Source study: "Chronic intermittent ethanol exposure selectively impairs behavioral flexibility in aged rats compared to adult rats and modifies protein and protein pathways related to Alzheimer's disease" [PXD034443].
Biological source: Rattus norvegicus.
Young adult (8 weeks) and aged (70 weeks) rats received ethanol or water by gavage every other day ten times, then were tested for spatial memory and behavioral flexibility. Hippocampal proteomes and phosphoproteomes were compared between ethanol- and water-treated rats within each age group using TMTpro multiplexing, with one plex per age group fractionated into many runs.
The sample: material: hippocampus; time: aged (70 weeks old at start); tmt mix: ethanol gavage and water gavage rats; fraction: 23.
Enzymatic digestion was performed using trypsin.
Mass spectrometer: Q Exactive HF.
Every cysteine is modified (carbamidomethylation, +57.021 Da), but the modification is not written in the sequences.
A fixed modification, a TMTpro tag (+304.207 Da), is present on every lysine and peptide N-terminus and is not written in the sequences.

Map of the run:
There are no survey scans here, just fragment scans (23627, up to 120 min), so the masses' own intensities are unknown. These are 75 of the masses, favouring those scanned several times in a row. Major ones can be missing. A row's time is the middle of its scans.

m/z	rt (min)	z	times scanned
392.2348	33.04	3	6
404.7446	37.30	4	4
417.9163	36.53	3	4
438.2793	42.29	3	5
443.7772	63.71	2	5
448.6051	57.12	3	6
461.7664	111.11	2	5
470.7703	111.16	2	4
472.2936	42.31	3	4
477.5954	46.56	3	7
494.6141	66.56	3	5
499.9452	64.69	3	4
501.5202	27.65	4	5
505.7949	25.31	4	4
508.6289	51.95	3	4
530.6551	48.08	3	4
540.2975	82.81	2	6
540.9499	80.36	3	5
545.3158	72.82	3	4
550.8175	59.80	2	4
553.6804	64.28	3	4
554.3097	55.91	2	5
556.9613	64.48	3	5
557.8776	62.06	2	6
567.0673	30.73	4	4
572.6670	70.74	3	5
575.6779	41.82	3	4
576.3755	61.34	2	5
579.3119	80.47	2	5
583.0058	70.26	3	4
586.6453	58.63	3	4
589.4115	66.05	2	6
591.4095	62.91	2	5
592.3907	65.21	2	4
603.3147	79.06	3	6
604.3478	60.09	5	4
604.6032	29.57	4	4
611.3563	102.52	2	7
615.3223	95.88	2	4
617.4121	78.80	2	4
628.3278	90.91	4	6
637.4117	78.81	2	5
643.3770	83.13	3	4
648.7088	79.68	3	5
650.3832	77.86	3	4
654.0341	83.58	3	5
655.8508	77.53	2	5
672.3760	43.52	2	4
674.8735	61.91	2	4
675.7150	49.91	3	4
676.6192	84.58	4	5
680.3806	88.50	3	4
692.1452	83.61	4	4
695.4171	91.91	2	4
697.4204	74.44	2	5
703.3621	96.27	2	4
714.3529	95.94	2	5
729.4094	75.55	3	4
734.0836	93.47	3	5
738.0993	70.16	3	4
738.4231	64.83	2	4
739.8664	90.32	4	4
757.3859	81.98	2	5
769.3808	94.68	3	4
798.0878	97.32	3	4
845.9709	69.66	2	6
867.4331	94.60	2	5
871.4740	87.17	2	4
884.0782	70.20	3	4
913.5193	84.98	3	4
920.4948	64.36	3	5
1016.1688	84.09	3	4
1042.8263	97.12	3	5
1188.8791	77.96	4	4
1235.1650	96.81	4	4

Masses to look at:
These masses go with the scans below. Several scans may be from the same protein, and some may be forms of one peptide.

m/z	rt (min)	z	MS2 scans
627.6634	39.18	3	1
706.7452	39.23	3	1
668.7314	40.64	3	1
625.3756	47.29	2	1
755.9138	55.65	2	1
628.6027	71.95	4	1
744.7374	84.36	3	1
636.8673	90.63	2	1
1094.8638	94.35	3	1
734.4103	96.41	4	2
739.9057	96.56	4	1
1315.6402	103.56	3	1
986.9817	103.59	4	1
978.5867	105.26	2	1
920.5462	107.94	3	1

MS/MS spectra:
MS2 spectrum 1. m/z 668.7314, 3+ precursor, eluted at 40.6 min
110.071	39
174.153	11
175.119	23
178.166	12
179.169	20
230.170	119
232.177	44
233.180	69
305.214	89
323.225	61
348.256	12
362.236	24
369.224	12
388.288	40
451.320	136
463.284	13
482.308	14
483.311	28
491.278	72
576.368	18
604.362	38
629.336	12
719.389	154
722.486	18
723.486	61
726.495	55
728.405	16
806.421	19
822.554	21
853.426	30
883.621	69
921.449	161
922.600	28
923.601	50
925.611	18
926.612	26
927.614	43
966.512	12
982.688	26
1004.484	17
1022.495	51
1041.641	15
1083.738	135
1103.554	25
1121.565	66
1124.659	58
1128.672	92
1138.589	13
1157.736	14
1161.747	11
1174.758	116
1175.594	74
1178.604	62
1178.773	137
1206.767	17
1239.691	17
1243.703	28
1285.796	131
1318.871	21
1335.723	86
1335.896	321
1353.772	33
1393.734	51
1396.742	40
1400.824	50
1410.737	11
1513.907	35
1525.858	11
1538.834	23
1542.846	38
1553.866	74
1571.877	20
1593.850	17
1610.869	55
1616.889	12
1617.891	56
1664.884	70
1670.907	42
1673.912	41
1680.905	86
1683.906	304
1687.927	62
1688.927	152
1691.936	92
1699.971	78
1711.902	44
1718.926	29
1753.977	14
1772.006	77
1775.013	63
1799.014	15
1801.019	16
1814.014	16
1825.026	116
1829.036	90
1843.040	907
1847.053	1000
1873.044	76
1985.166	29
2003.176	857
Annotation: y1 at 451.32, y2 at 883.62, y3 at 982.69, y4 at 1083.74, y6 at 1285.80, y7 at 1400.82, y8 at 1513.91, b1 at 362.24, b2 at 491.28, b3 at 604.36, b4 at 719.39, b5 at 806.42, b6 at 921.45, b7 at 1022.50, b8 at 1121.57, b9 at 1553.87, b7-H2O at 1004.48, b8-H2O at 1103.55, a2 at 463.28, a3 at 576.37, intact tag at 305.21
Match: GEIDSDTVKK
Estimated confidence: 99%
Other candidates: none in contention
Source protein: ATP-dependent 6-phosphofructokinase, platelet type (Pfkp, P47860)

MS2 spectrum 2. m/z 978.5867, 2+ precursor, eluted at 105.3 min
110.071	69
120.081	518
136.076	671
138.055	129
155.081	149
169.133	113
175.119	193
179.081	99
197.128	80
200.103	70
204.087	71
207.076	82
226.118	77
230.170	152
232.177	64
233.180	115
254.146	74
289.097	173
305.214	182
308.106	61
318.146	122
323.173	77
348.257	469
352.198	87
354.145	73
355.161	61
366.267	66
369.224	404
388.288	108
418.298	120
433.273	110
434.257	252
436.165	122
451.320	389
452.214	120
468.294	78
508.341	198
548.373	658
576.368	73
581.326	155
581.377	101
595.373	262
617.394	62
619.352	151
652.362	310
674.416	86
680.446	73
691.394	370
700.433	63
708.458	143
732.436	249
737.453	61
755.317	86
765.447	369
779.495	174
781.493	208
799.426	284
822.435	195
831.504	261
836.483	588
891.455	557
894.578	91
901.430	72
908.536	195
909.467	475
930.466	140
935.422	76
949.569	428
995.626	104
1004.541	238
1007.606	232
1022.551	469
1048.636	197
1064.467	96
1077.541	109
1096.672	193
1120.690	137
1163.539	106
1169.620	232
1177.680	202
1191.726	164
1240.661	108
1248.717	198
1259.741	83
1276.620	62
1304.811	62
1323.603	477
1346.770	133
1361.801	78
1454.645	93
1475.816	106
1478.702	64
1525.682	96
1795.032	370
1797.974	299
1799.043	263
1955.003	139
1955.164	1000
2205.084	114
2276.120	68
Annotation: y1 at 451.32, y2 at 508.34, y3 at 595.37, y4 at 708.46, y5 at 779.50, y6 at 908.54, y7 at 1007.61, y8 at 1120.69, y9 at 1191.73, y10 at 1304.81, b1 at 434.26, b2 at 581.33, b3 at 652.36, b4 at 765.45, b5 at 836.48, b6 at 949.57, b7 at 1048.64, b8 at 1177.68, b9 at 1248.72, b10 at 1361.80, a4 at 737.45, imm. F at 120.08, intact tag at 305.21
Match: EFALAIVEALSGK
Estimated confidence: 99%
Other candidates: none in contention
Source protein: Parkinson disease protein 7 homolog (Park7, O88767)

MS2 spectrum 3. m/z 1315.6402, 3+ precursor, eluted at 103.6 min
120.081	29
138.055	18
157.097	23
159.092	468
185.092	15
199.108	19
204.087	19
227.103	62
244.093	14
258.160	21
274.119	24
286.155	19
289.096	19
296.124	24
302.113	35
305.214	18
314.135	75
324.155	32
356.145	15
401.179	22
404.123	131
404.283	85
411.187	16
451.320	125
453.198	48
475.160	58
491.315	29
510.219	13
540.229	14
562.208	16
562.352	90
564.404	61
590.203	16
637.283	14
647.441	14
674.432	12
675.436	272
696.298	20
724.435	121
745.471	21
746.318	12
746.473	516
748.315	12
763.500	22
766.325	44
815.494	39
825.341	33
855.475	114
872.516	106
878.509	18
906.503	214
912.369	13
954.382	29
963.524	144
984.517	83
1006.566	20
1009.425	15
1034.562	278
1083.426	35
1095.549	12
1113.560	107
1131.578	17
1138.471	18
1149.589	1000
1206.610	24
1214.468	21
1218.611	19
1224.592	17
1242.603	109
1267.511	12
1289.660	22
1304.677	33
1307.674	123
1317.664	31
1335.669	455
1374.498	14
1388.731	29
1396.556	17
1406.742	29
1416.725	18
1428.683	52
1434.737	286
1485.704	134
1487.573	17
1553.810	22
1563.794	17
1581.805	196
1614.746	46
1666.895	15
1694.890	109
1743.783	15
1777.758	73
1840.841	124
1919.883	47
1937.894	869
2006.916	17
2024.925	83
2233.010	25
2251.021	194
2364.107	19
Annotation: y1 at 451.32, y2 at 564.40, y3 at 724.44, y4 at 855.48, y5 at 984.52, y6 at 1113.56, y7 at 1242.60, y8 at 1428.68, y9 at 1485.70, y10 at 1614.75, y11 at 1743.78, y12 at 1840.84, y13 at 1937.89, y14 at 2024.93, y16 at 2251.02, y17 at 2364.11, b1 at 404.28, b2 at 491.32, b3 at 562.35, b4 at 675.44, b5 at 746.47, b6 at 906.50, b7 at 963.52, b8 at 1034.56, b9 at 1149.59, b10 at 1335.67, b11 at 1434.74, b12 at 1581.81, b13 at 1694.89, y6-H2O at 1095.55, y7-H2O at 1224.59, y13-H2O at 1919.88, y14-H2O at 2006.92, y16-H2O at 2233.01, b9-H2O at 1131.58, b10-H2O at 1317.66, b11-H2O at 1416.73, b12-H2O at 1563.79, a4 at 647.44, a6 at 878.51, a8 at 1006.57, a10 at 1307.67, a11 at 1406.74, a12 at 1553.81, a13 at 1666.90, int(SP-CO) at 157.10, int(SP) at 185.09, int(PE-CO) at 199.11, int(PE) at 227.10, int(GAD) at 244.09, int(WV-CO) at 258.16, int(DW-CO) at 274.12, int(WV) at 286.16, int(ACG) at 289.10, int(PES-H2O) at 296.12, int(DW) at 302.11, int(PES) at 314.14, int(PPE) at 324.16, int(PEE) at 356.15, int(DWV) at 401.18, int(CGAD) at 404.12, int(PESP) at 411.19, int(PPEE) at 453.20, int(PPEEG) at 510.22, int(PESPPE) at 637.28, int(PPEEGW) at 696.30, imm. F at 120.08, imm. W at 159.09, intact tag at 305.21
Match: VSALACGADWVFLPESPPEEGWEEEMCLK
Estimated confidence: 99%
Other candidates: none in contention
Source protein: ATP-dependent 6-phosphofructokinase, platelet type (Pfkp, P47860)

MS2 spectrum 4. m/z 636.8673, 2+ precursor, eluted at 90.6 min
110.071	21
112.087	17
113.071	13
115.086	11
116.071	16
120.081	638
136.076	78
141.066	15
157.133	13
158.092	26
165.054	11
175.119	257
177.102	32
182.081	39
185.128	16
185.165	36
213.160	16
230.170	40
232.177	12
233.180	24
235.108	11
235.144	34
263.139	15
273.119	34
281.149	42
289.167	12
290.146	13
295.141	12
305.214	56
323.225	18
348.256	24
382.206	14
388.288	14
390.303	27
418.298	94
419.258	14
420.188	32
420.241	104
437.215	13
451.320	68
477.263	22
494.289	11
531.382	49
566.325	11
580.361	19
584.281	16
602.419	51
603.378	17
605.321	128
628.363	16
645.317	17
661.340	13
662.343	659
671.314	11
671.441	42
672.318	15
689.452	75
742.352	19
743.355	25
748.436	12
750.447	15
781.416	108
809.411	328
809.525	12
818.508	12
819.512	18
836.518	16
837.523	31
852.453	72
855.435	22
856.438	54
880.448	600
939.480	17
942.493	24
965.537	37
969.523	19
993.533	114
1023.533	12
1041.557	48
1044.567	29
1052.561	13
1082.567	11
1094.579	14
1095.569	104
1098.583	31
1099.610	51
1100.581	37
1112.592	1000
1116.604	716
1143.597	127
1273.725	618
Annotation: y1 at 175.12, y2 at 290.15, y3 at 437.22, y4 at 584.28, y5 at 671.31, y6 at 742.35, y7 at 855.44, b1 at 418.30, b2 at 531.38, b3 at 602.42, b4 at 689.45, b5 at 836.52, y1-NH3 at 158.09, y2-NH3 at 273.12, y3-NH3 at 420.19, b4-H2O at 671.44, b5-H2O at 818.51, a1 at 390.30, imm. R-NH3 at 112.09, imm. F at 120.08, intact tag at 305.21
Match: LLASFFDR
Estimated confidence: 99%
Other candidates: none in contention
Source protein: Nucleus accumbens-associated protein 1 (Nacc1, O35260)

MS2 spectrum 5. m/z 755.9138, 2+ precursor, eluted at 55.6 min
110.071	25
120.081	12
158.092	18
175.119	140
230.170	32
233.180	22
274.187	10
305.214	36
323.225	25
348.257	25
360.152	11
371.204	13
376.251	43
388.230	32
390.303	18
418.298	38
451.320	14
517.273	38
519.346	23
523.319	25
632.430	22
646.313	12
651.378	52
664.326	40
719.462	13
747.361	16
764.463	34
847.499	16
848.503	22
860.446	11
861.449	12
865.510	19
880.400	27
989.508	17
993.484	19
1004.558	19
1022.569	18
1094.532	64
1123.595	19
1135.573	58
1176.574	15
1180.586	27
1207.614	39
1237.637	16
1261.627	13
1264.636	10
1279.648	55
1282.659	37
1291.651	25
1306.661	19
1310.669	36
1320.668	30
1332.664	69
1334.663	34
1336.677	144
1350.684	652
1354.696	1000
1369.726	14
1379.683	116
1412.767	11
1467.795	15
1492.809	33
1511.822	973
Annotation: y1 at 175.12, y2 at 274.19, y3 at 388.23, y4 at 517.27, y5 at 646.31, y6 at 747.36, y7 at 860.45, y9 at 1135.57, b1 at 376.25, b2 at 523.32, b3 at 651.38, b4 at 764.46, b5 at 865.51, b7 at 1123.60, b8 at 1237.64, y1-NH3 at 158.09, y3-NH3 at 371.20, b5-H2O at 847.50, a1 at 348.26, imm. F at 120.08, intact tag at 305.21, y7 13C at 861.45
Match: AFQLTEENVR
Estimated confidence: 90%
Other candidates: none in contention
Source protein: Mitochondrial poly(A) polymerase (Mtpap, D3ZPN5)

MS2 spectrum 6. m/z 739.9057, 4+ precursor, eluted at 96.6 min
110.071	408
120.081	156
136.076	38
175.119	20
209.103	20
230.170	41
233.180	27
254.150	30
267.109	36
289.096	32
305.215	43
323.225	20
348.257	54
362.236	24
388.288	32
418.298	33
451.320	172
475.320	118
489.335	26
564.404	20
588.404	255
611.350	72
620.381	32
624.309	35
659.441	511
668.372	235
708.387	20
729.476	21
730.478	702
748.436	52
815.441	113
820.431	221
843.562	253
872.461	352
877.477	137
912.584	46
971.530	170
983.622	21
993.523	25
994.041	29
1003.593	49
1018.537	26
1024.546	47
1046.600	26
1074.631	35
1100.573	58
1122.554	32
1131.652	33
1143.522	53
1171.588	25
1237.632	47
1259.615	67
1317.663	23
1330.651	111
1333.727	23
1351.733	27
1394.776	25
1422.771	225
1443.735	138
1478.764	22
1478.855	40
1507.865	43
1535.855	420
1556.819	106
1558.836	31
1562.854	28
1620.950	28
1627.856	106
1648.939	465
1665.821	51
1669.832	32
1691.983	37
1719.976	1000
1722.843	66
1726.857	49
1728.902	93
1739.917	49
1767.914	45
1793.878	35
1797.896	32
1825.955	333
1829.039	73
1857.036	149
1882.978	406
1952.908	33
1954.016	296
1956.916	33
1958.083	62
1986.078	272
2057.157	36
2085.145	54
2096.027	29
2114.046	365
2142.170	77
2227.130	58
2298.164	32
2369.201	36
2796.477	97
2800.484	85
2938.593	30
Annotation: -
Match: unassigned

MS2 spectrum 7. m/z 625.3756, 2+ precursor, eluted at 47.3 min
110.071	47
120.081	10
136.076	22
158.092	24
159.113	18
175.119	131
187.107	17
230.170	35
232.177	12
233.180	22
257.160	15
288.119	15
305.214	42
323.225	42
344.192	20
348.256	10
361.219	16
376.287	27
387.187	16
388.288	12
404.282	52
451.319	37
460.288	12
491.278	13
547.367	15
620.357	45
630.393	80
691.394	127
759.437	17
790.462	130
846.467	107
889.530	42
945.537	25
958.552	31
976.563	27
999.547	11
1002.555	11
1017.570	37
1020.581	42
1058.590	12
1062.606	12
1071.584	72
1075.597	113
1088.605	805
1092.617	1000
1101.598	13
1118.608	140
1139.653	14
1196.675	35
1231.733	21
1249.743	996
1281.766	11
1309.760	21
Annotation: y1 at 175.12, y3 at 361.22, y4 at 460.29, y6 at 630.39, y7 at 759.44, y8 at 846.47, b1 at 404.28, b3 at 620.36, b4 at 691.39, b5 at 790.46, b6 at 889.53, b7 at 976.56, y1-NH3 at 158.09, y2-NH3 at 257.16, y3-NH3 at 344.19, b7-H2O at 958.55, a1 at 376.29, precursor at 1249.74, intact tag at 305.21
Match: VSEAVVSVR
Estimated confidence: 99%
Other candidates: none in contention
Source protein: ATP-binding cassette subfamily C member 4 (Abcc4, F1M3J4)

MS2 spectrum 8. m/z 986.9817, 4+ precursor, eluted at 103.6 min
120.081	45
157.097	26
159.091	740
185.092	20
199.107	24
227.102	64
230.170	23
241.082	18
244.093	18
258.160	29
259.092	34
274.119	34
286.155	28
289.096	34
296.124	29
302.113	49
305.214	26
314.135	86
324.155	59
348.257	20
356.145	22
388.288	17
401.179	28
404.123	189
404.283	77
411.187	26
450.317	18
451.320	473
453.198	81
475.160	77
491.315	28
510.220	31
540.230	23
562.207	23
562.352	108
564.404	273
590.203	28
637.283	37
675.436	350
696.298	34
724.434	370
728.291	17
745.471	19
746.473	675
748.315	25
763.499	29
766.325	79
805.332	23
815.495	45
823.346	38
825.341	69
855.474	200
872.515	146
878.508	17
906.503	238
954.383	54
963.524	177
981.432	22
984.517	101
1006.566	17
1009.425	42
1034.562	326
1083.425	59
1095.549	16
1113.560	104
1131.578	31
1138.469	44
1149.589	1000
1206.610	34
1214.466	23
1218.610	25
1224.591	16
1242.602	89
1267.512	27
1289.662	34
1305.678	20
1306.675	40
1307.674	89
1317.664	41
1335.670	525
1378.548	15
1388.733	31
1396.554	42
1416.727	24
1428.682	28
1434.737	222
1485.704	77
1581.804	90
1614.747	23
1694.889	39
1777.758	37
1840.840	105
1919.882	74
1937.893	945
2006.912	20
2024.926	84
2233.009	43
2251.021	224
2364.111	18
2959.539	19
The same neutral mass as scan 3, at another charge and at about the same time. Shared peaks include that scan's y8, y9, y10, y12, y13, y14, y16 and y17.
Annotation: y1 at 451.32, y2 at 564.40, y3 at 724.43, y4 at 855.47, y5 at 984.52, y6 at 1113.56, y7 at 1242.60, y8 at 1428.68, y9 at 1485.70, y10 at 1614.75, y12 at 1840.84, y13 at 1937.89, y14 at 2024.93, y16 at 2251.02, y17 at 2364.11, b1 at 404.28, b2 at 491.32, b3 at 562.35, b4 at 675.44, b5 at 746.47, b6 at 906.50, b7 at 963.52, b8 at 1034.56, b9 at 1149.59, b10 at 1335.67, b11 at 1434.74, b12 at 1581.80, b13 at 1694.89, y6-H2O at 1095.55, y7-H2O at 1224.59, y13-H2O at 1919.88, y14-H2O at 2006.91, y16-H2O at 2233.01, b9-H2O at 1131.58, b10-H2O at 1317.66, b11-H2O at 1416.73, a6 at 878.51, a8 at 1006.57, a10 at 1307.67, int(SP-CO) at 157.10, int(SP) at 185.09, int(PE-CO) at 199.11, int(PE) at 227.10, int(EE-H2O) at 241.08, int(GAD) at 244.09, int(WV-CO) at 258.16, int(EE) at 259.09, int(DW-CO) at 274.12, int(WV) at 286.16, int(ACG) at 289.10, int(PES-H2O) at 296.12, int(DW) at 302.11, int(PES) at 314.14, int(PPE) at 324.16, int(PEE) at 356.15, int(DWV) at 401.18, int(CGAD) at 404.12, int(PESP) at 411.19, int(PPEE) at 453.20, int(PPEEG) at 510.22, int(PESPPE) at 637.28, int(PPEEGW) at 696.30, int(PEEGWE) at 728.29, imm. F at 120.08, imm. W at 159.09, intact tag at 305.21
Match: VSALACGADWVFLPESPPEEGWEEEMCLK
Estimated confidence: 99%
Other candidates: none in contention
Source protein: ATP-dependent 6-phosphofructokinase, platelet type (Pfkp, P47860)

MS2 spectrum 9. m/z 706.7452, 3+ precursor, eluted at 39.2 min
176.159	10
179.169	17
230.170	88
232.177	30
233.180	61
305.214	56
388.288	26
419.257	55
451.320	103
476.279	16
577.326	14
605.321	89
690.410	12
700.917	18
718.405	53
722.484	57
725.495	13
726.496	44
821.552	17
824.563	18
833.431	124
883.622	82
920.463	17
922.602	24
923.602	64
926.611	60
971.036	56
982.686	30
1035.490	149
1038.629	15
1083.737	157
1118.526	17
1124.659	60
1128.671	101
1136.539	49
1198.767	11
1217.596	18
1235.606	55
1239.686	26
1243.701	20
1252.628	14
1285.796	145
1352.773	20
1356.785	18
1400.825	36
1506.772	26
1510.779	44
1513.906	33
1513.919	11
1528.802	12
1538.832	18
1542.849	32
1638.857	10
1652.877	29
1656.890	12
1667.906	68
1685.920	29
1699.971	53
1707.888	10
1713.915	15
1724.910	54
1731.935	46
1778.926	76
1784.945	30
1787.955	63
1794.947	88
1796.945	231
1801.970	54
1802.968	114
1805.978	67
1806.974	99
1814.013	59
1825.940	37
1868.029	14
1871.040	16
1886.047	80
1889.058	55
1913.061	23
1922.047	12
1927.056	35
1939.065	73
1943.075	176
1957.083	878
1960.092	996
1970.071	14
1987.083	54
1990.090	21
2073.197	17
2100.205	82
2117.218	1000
Relative to scan 1, the neutral mass is about 114.04 Da heavier. Recurring here: that scan's y1, y2, y3, y4, y6, y7 and y8. Moved by the same mass: scan 1's b1 to 476.28 (b2 here), b2 to 605.32 (b3 here), b3 to 718.41 (b4 here), b4 to 833.43 (b5 here), b5 to 920.46 (b6 here).
Annotation: y1 at 451.32, y2 at 883.62, y3 at 982.69, y4 at 1083.74, y5 at 1198.77, y6 at 1285.80, y7 at 1400.83, y7++ at 700.92, y8 at 1513.91, y10 at 1699.97, b1 at 419.26, b2 at 476.28, b3 at 605.32, b4 at 718.41, b5 at 833.43, b6 at 920.46, b7 at 1035.49, b8 at 1136.54, b9 at 1235.61, b10 at 1667.91, b8-H2O at 1118.53, b9-H2O at 1217.60, a3 at 577.33, a4 at 690.41, intact tag at 305.21
Match: NGEIDSDTVKK
Estimated confidence: 99%
Other candidates: none in contention
Source protein: ATP-dependent 6-phosphofructokinase, platelet type (Pfkp, P47860)

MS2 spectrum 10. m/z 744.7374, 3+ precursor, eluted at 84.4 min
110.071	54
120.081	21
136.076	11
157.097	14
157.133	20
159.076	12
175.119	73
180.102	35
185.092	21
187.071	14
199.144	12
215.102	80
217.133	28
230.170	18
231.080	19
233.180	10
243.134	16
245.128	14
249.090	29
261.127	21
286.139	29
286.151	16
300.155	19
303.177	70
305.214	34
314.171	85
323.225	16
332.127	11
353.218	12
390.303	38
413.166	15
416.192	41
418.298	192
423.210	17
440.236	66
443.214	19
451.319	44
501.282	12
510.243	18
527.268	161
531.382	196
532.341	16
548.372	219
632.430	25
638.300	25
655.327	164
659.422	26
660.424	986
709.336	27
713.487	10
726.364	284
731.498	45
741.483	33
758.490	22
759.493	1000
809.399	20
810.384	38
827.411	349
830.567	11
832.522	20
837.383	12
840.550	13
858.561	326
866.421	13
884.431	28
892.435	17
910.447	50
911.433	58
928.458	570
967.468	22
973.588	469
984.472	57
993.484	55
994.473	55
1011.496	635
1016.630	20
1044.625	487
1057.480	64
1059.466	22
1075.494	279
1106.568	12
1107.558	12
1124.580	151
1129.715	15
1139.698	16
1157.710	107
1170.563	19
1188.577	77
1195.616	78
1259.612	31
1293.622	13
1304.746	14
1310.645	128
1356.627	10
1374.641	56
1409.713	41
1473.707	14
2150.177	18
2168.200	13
Annotation: y1 at 175.12, y2 at 303.18, y3 at 440.24, y4 at 527.27, y5 at 655.33, y6 at 726.36, y7 at 827.41, y8 at 928.46, y9 at 1075.49, y10 at 1188.58, y11 at 1259.61, y12 at 1374.64, y13 at 1473.71, b1 at 418.30, b2 at 531.38, b3 at 660.42, b4 at 759.49, b5 at 858.56, b6 at 973.59, b7 at 1044.63, b8 at 1157.71, b9 at 1304.75, y2-NH3 at 286.15, y3-NH3 at 423.21, y4-NH3 at 510.24, y5-NH3 at 638.30, y6-NH3 at 709.34, y7-H2O at 809.40, y7-NH3 at 810.38, y8-H2O at 910.45, y8-NH3 at 911.43, y9-CH4SO at 1011.50, y9-H2O at 1057.48, y10-CH4SO at 1124.58, y10-H2O at 1170.56, y11-CH4SO at 1195.62, y12-CH4SO at 1310.65, y12-H2O at 1356.63, y13-CH4SO at 1409.71, b4-H2O at 741.48, b5-H2O at 840.55, b8-H2O at 1139.70, a1 at 390.30, a3 at 632.43, a4 at 731.50, a5 at 830.57, a7 at 1016.63, a8 at 1129.72, int(DA-CO) at 159.08, int(DA) at 187.07, int(VV) at 199.14, int(VD) at 215.10, int(M[+15.9949]T-H2O) at 231.08, int(IE) at 243.13, int(M[+15.9949]T) at 249.09, int(IM[+15.9949]) at 261.13, int(VDA) at 286.14, int(DAI) at 300.16, int(VVD) at 314.17, int(EVVD) at 443.21, imm. H at 110.07, intact tag at 305.21
Match: IIEVVDAIM[+15.9949]TTAQSHQR
Estimated confidence: 99%
Other candidates: none in contention
Source protein: ATP-dependent 6-phosphofructokinase, platelet type (Pfkp, P47860)

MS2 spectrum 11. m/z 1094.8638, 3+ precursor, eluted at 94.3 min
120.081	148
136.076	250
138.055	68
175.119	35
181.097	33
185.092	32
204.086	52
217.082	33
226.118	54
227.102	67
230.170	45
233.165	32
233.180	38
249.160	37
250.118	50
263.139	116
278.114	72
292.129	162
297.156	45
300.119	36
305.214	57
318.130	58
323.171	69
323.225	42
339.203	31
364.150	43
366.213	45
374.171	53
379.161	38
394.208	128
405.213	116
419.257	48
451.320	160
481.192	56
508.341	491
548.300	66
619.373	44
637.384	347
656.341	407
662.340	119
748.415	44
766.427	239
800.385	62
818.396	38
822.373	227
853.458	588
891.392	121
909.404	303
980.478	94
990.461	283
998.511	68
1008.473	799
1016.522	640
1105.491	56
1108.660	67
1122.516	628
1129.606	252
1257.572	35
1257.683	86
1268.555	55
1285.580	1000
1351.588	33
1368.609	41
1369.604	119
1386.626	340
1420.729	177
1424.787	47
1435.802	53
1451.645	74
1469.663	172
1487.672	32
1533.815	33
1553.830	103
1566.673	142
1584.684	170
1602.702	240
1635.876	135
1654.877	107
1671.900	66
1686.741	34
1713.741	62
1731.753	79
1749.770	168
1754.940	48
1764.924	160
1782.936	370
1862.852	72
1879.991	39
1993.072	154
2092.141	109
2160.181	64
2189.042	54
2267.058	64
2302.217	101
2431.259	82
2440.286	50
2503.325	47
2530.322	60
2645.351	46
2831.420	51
Annotation: y1 at 451.32, y2 at 508.34, y3 at 637.38, y4 at 766.43, y5 at 853.46, y6 at 1016.52, y7 at 1129.61, y9 at 1420.73, y10 at 1533.82, b1 at 419.26, b2 at 548.30, b3 at 662.34, b4 at 822.37, b5 at 909.40, b6 at 1008.47, b7 at 1122.52, b8 at 1285.58, b9 at 1386.63, b10 at 1487.67, b11 at 1602.70, b12 at 1749.77, b13 at 1862.85, b16 at 2267.06, y3-H2O at 619.37, y4-H2O at 748.42, y6-H2O at 998.51, b5-H2O at 891.39, b6-H2O at 990.46, b7-NH3 at 1105.49, b8-NH3 at 1268.56, b9-H2O at 1368.61, b9-NH3 at 1369.60, b10-H2O at 1469.66, b11-H2O at 1584.68, b12-H2O at 1731.75, a6 at 980.48, int(TD) at 217.08, int(NY-CO) at 250.12, int(NY) at 278.11, int(YQ) at 292.13, int(TTD-H2O) at 300.12, int(TTD) at 318.13, int(TDF) at 364.15, int(NYT) at 379.16, int(IYQ) at 405.21, int(YTTD) at 481.19, imm. F at 120.08, imm. Y at 136.08, intact tag at 305.21
Match: NENCSVNYTTDFIYQLYSEEGK
Estimated confidence: 99%
Other candidates: none in contention
Source protein: ATP-dependent 6-phosphofructokinase, platelet type (Pfkp, P47860)

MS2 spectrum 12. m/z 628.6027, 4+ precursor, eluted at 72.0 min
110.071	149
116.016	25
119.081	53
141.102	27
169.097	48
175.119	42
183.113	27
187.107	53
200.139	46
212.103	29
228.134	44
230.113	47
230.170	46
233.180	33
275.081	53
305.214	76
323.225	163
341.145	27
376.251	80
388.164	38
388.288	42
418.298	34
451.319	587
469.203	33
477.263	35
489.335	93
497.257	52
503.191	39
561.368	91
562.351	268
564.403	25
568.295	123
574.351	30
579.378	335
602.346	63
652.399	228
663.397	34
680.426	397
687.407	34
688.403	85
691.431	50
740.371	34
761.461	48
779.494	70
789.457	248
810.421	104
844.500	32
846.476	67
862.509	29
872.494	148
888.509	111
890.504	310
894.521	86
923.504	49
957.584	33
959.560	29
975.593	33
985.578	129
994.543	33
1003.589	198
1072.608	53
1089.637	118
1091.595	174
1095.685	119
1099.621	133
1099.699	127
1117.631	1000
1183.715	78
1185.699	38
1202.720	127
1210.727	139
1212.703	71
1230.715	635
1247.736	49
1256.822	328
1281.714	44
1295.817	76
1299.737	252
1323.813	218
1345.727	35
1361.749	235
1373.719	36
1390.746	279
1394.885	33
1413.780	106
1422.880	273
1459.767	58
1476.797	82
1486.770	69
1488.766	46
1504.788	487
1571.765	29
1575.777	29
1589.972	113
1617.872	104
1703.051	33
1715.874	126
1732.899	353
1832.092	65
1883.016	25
Annotation: y1 at 451.32, y2 at 579.38, y3 at 680.43, y4 at 779.49, y5 at 894.52, b1 at 376.25, b2 at 489.34, b3 at 652.40, b4 at 789.46, b5 at 890.50, b6 at 1003.59, b7 at 1117.63, b8 at 1230.72, b9 at 1390.75, b10 at 1504.79, b11 at 1617.87, b12 at 1732.90, y2-H2O at 561.37, y2-NH3 at 562.35, y3-NH3 at 663.40, b5-H2O at 872.49, b6-H2O at 985.58, b7-H2O at 1099.62, b8-H2O at 1212.70, b9-NH3 at 1373.72, b10-H2O at 1486.77, b12-NH3 at 1715.87, a4 at 761.46, a5 at 862.51, a6 at 975.59, a7 at 1089.64, a8 at 1202.72, a10 at 1476.80, int(LN-CO) at 200.14, int(TQ-H2O) at 212.10, int(LN) at 228.13, int(TQ) at 230.11, int(CN) at 275.08, int(NLC) at 388.16, int(CNID) at 503.19, imm. H at 110.07, intact tag at 305.21
Match: AIYHTLNLCNIDVTQK
Estimated confidence: 99%
Other candidates: none in contention
Source protein: V-type proton ATPase 116 kDa subunit a 1 (Atp6v0a1, P25286)

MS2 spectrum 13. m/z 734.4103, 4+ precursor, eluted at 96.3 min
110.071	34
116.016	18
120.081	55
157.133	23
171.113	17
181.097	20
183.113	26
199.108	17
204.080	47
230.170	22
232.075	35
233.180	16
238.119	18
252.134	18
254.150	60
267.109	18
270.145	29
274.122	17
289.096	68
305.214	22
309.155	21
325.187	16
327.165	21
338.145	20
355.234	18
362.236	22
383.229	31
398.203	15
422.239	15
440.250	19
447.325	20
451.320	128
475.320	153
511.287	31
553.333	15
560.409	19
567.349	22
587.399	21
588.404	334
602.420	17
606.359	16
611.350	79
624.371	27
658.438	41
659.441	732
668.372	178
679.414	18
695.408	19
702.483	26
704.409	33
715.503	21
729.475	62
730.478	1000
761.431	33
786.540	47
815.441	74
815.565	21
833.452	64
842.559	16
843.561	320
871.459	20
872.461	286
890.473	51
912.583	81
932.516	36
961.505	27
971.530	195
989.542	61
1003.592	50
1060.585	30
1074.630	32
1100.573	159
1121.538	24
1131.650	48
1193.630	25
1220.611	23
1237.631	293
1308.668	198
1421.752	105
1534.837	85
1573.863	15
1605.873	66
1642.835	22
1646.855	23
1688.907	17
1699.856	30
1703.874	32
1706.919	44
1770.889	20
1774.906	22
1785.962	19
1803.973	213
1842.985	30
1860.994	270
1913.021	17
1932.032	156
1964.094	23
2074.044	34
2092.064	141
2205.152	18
Annotation: y1 at 451.32, y2 at 611.35, y3 at 668.37, y4 at 815.44, y5 at 872.46, y6 at 971.53, y7 at 1100.57, y8 at 1237.63, y9 at 1308.67, y10 at 1421.75, y11 at 1534.84, y12 at 1605.87, y13 at 1706.92, y14 at 1803.97, y15 at 1860.99, y16 at 1932.03, y17 at 2092.06, y18 at 2205.15, b1 at 362.24, b2 at 475.32, b3 at 588.40, b4 at 659.44, b5 at 730.48, b6 at 843.56, b7 at 1003.59, b8 at 1074.63, b9 at 1131.65, b17 at 1964.09, y8-NH3 at 1220.61, y13-H2O at 1688.91, y14-H2O at 1785.96, y15-H2O at 1842.99, y17-H2O at 2074.04, a2 at 447.33, a3 at 560.41, a5 at 702.48, a6 at 815.57, int(PT-CO) at 171.11, int(PT-H2O) at 181.10, int(PT) at 199.11, int(CA-CO) at 204.08, int(CA) at 232.08, int(PTA-H2O) at 252.13, int(HE) at 267.11, int(PTA) at 270.15, int(IC) at 274.12, int(CAG) at 289.10, int(AGPT) at 327.17, int(AHE) at 338.15, int(PTAL) at 383.23, int(PTALLA) at 567.35, imm. H at 110.07, imm. F at 120.08, intact tag at 305.21
Match: GLIAAICAGPTALLAHEVGFGCK
Estimated confidence: 99%
Other candidates: none in contention
Source protein: Parkinson disease protein 7 homolog (Park7, O88767)

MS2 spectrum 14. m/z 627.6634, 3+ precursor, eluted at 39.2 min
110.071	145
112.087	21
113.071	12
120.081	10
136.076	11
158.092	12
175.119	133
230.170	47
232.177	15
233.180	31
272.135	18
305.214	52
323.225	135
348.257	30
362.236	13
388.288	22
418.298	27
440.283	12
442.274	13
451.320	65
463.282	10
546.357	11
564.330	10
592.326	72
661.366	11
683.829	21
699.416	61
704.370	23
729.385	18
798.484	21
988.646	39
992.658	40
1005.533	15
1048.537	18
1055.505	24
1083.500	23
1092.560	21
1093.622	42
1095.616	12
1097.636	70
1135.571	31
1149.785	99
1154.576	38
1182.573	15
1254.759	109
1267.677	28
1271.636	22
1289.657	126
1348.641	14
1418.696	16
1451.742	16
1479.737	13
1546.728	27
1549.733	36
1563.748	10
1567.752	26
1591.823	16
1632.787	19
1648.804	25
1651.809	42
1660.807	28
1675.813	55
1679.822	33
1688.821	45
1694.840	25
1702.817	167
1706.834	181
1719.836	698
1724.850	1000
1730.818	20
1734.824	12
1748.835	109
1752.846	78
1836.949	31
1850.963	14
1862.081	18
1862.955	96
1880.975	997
Annotation: -
Match: unknown

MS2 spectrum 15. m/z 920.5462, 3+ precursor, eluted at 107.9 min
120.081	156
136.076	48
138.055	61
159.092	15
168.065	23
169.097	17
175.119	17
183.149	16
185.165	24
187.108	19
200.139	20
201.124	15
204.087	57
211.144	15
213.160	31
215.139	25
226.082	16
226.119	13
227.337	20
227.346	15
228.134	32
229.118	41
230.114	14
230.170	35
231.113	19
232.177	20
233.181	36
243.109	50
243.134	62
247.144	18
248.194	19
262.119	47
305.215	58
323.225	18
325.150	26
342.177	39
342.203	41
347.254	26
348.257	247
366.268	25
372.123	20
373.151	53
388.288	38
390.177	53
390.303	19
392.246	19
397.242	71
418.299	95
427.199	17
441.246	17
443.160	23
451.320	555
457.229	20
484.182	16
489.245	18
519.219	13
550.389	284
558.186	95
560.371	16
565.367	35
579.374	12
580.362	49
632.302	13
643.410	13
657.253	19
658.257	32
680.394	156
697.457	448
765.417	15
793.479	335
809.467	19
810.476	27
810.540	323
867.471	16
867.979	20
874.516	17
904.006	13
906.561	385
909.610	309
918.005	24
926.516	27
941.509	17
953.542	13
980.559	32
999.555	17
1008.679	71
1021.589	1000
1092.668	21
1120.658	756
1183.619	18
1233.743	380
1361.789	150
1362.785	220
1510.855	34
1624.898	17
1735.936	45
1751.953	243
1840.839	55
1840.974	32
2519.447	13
Annotation: y1 at 451.32, y2 at 550.39, y3 at 697.46, y4 at 810.54, y5 at 909.61, y6 at 1008.68, b1 at 418.30, b2 at 565.37, b3 at 680.39, b4 at 793.48, b5 at 906.56, b6 at 1021.59, b7 at 1120.66, b8 at 1233.74, b9 at 1362.79, b12 at 1751.95, a1 at 390.30, a7 at 1092.67, int(VL-CO) at 185.17, int(QV-CO) at 200.14, int(DL-CO) at 201.12, int(VL) at 213.16, int(LE-CO) at 215.14, int(QV) at 228.13, int(DL) at 229.12, int(NQ) at 243.11, int(LE) at 243.13, int(FV) at 247.14, int(FN) at 262.12, int(NQV) at 342.18, int(DLL) at 342.20, int(FNQ) at 390.18, int(NQVV) at 441.25, int(DLLD) at 457.23, int(FNQV) at 489.25, int(EFNQ) at 519.22, imm. F at 120.08, intact tag at 305.22
Match: LFDLLDVLEFNQVVIFVK
Estimated confidence: 99%
Other candidates: none in contention
Source protein: Spliceosome RNA helicase Ddx39b (Ddx39b, Q63413) (or a close relative)

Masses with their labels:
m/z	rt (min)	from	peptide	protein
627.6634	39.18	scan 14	unknown	-
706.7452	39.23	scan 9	NGEIDSDTVKK	Pfkp
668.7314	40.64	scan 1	GEIDSDTVKK	Pfkp
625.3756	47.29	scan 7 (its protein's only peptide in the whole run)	VSEAVVSVR	Abcc4 (rests on one peptide)
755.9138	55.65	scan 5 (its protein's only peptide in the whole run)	AFQLTEENVR	Mtpap (rests on one peptide)
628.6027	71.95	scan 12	AIYHTLNLCNIDVTQK	Atp6v0a1
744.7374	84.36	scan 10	IIEVVDAIM[+15.9949]TTAQSHQR	Pfkp
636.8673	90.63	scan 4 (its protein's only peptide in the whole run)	LLASFFDR	Nacc1 (rests on one peptide)
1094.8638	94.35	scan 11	NENCSVNYTTDFIYQLYSEEGK	Pfkp
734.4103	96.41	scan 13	GLIAAICAGPTALLAHEVGFGCK	Park7
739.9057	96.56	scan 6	unknown	-
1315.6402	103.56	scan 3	VSALACGADWVFLPESPPEEGWEEEMCLK	Pfkp
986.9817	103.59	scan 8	VSALACGADWVFLPESPPEEGWEEEMCLK	Pfkp
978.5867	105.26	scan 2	EFALAIVEALSGK	Park7
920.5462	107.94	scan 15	LFDLLDVLEFNQVVIFVK	Ddx39b (or a close relative)

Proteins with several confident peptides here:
- Scans 1, 3, 8, 9, 10 and 11: 5 peptides of ATP-dependent 6-phosphofructokinase, platelet type (Pfkp, P47860). These scans cover residues 151-161, 194-210, 227-255 and 638-659 of its 788 residues.
- Scans 2 and 13: 2 peptides of Parkinson disease protein 7 homolog (Park7, O88767). These scans cover residues 100-122 and 163-175 of its 189 residues.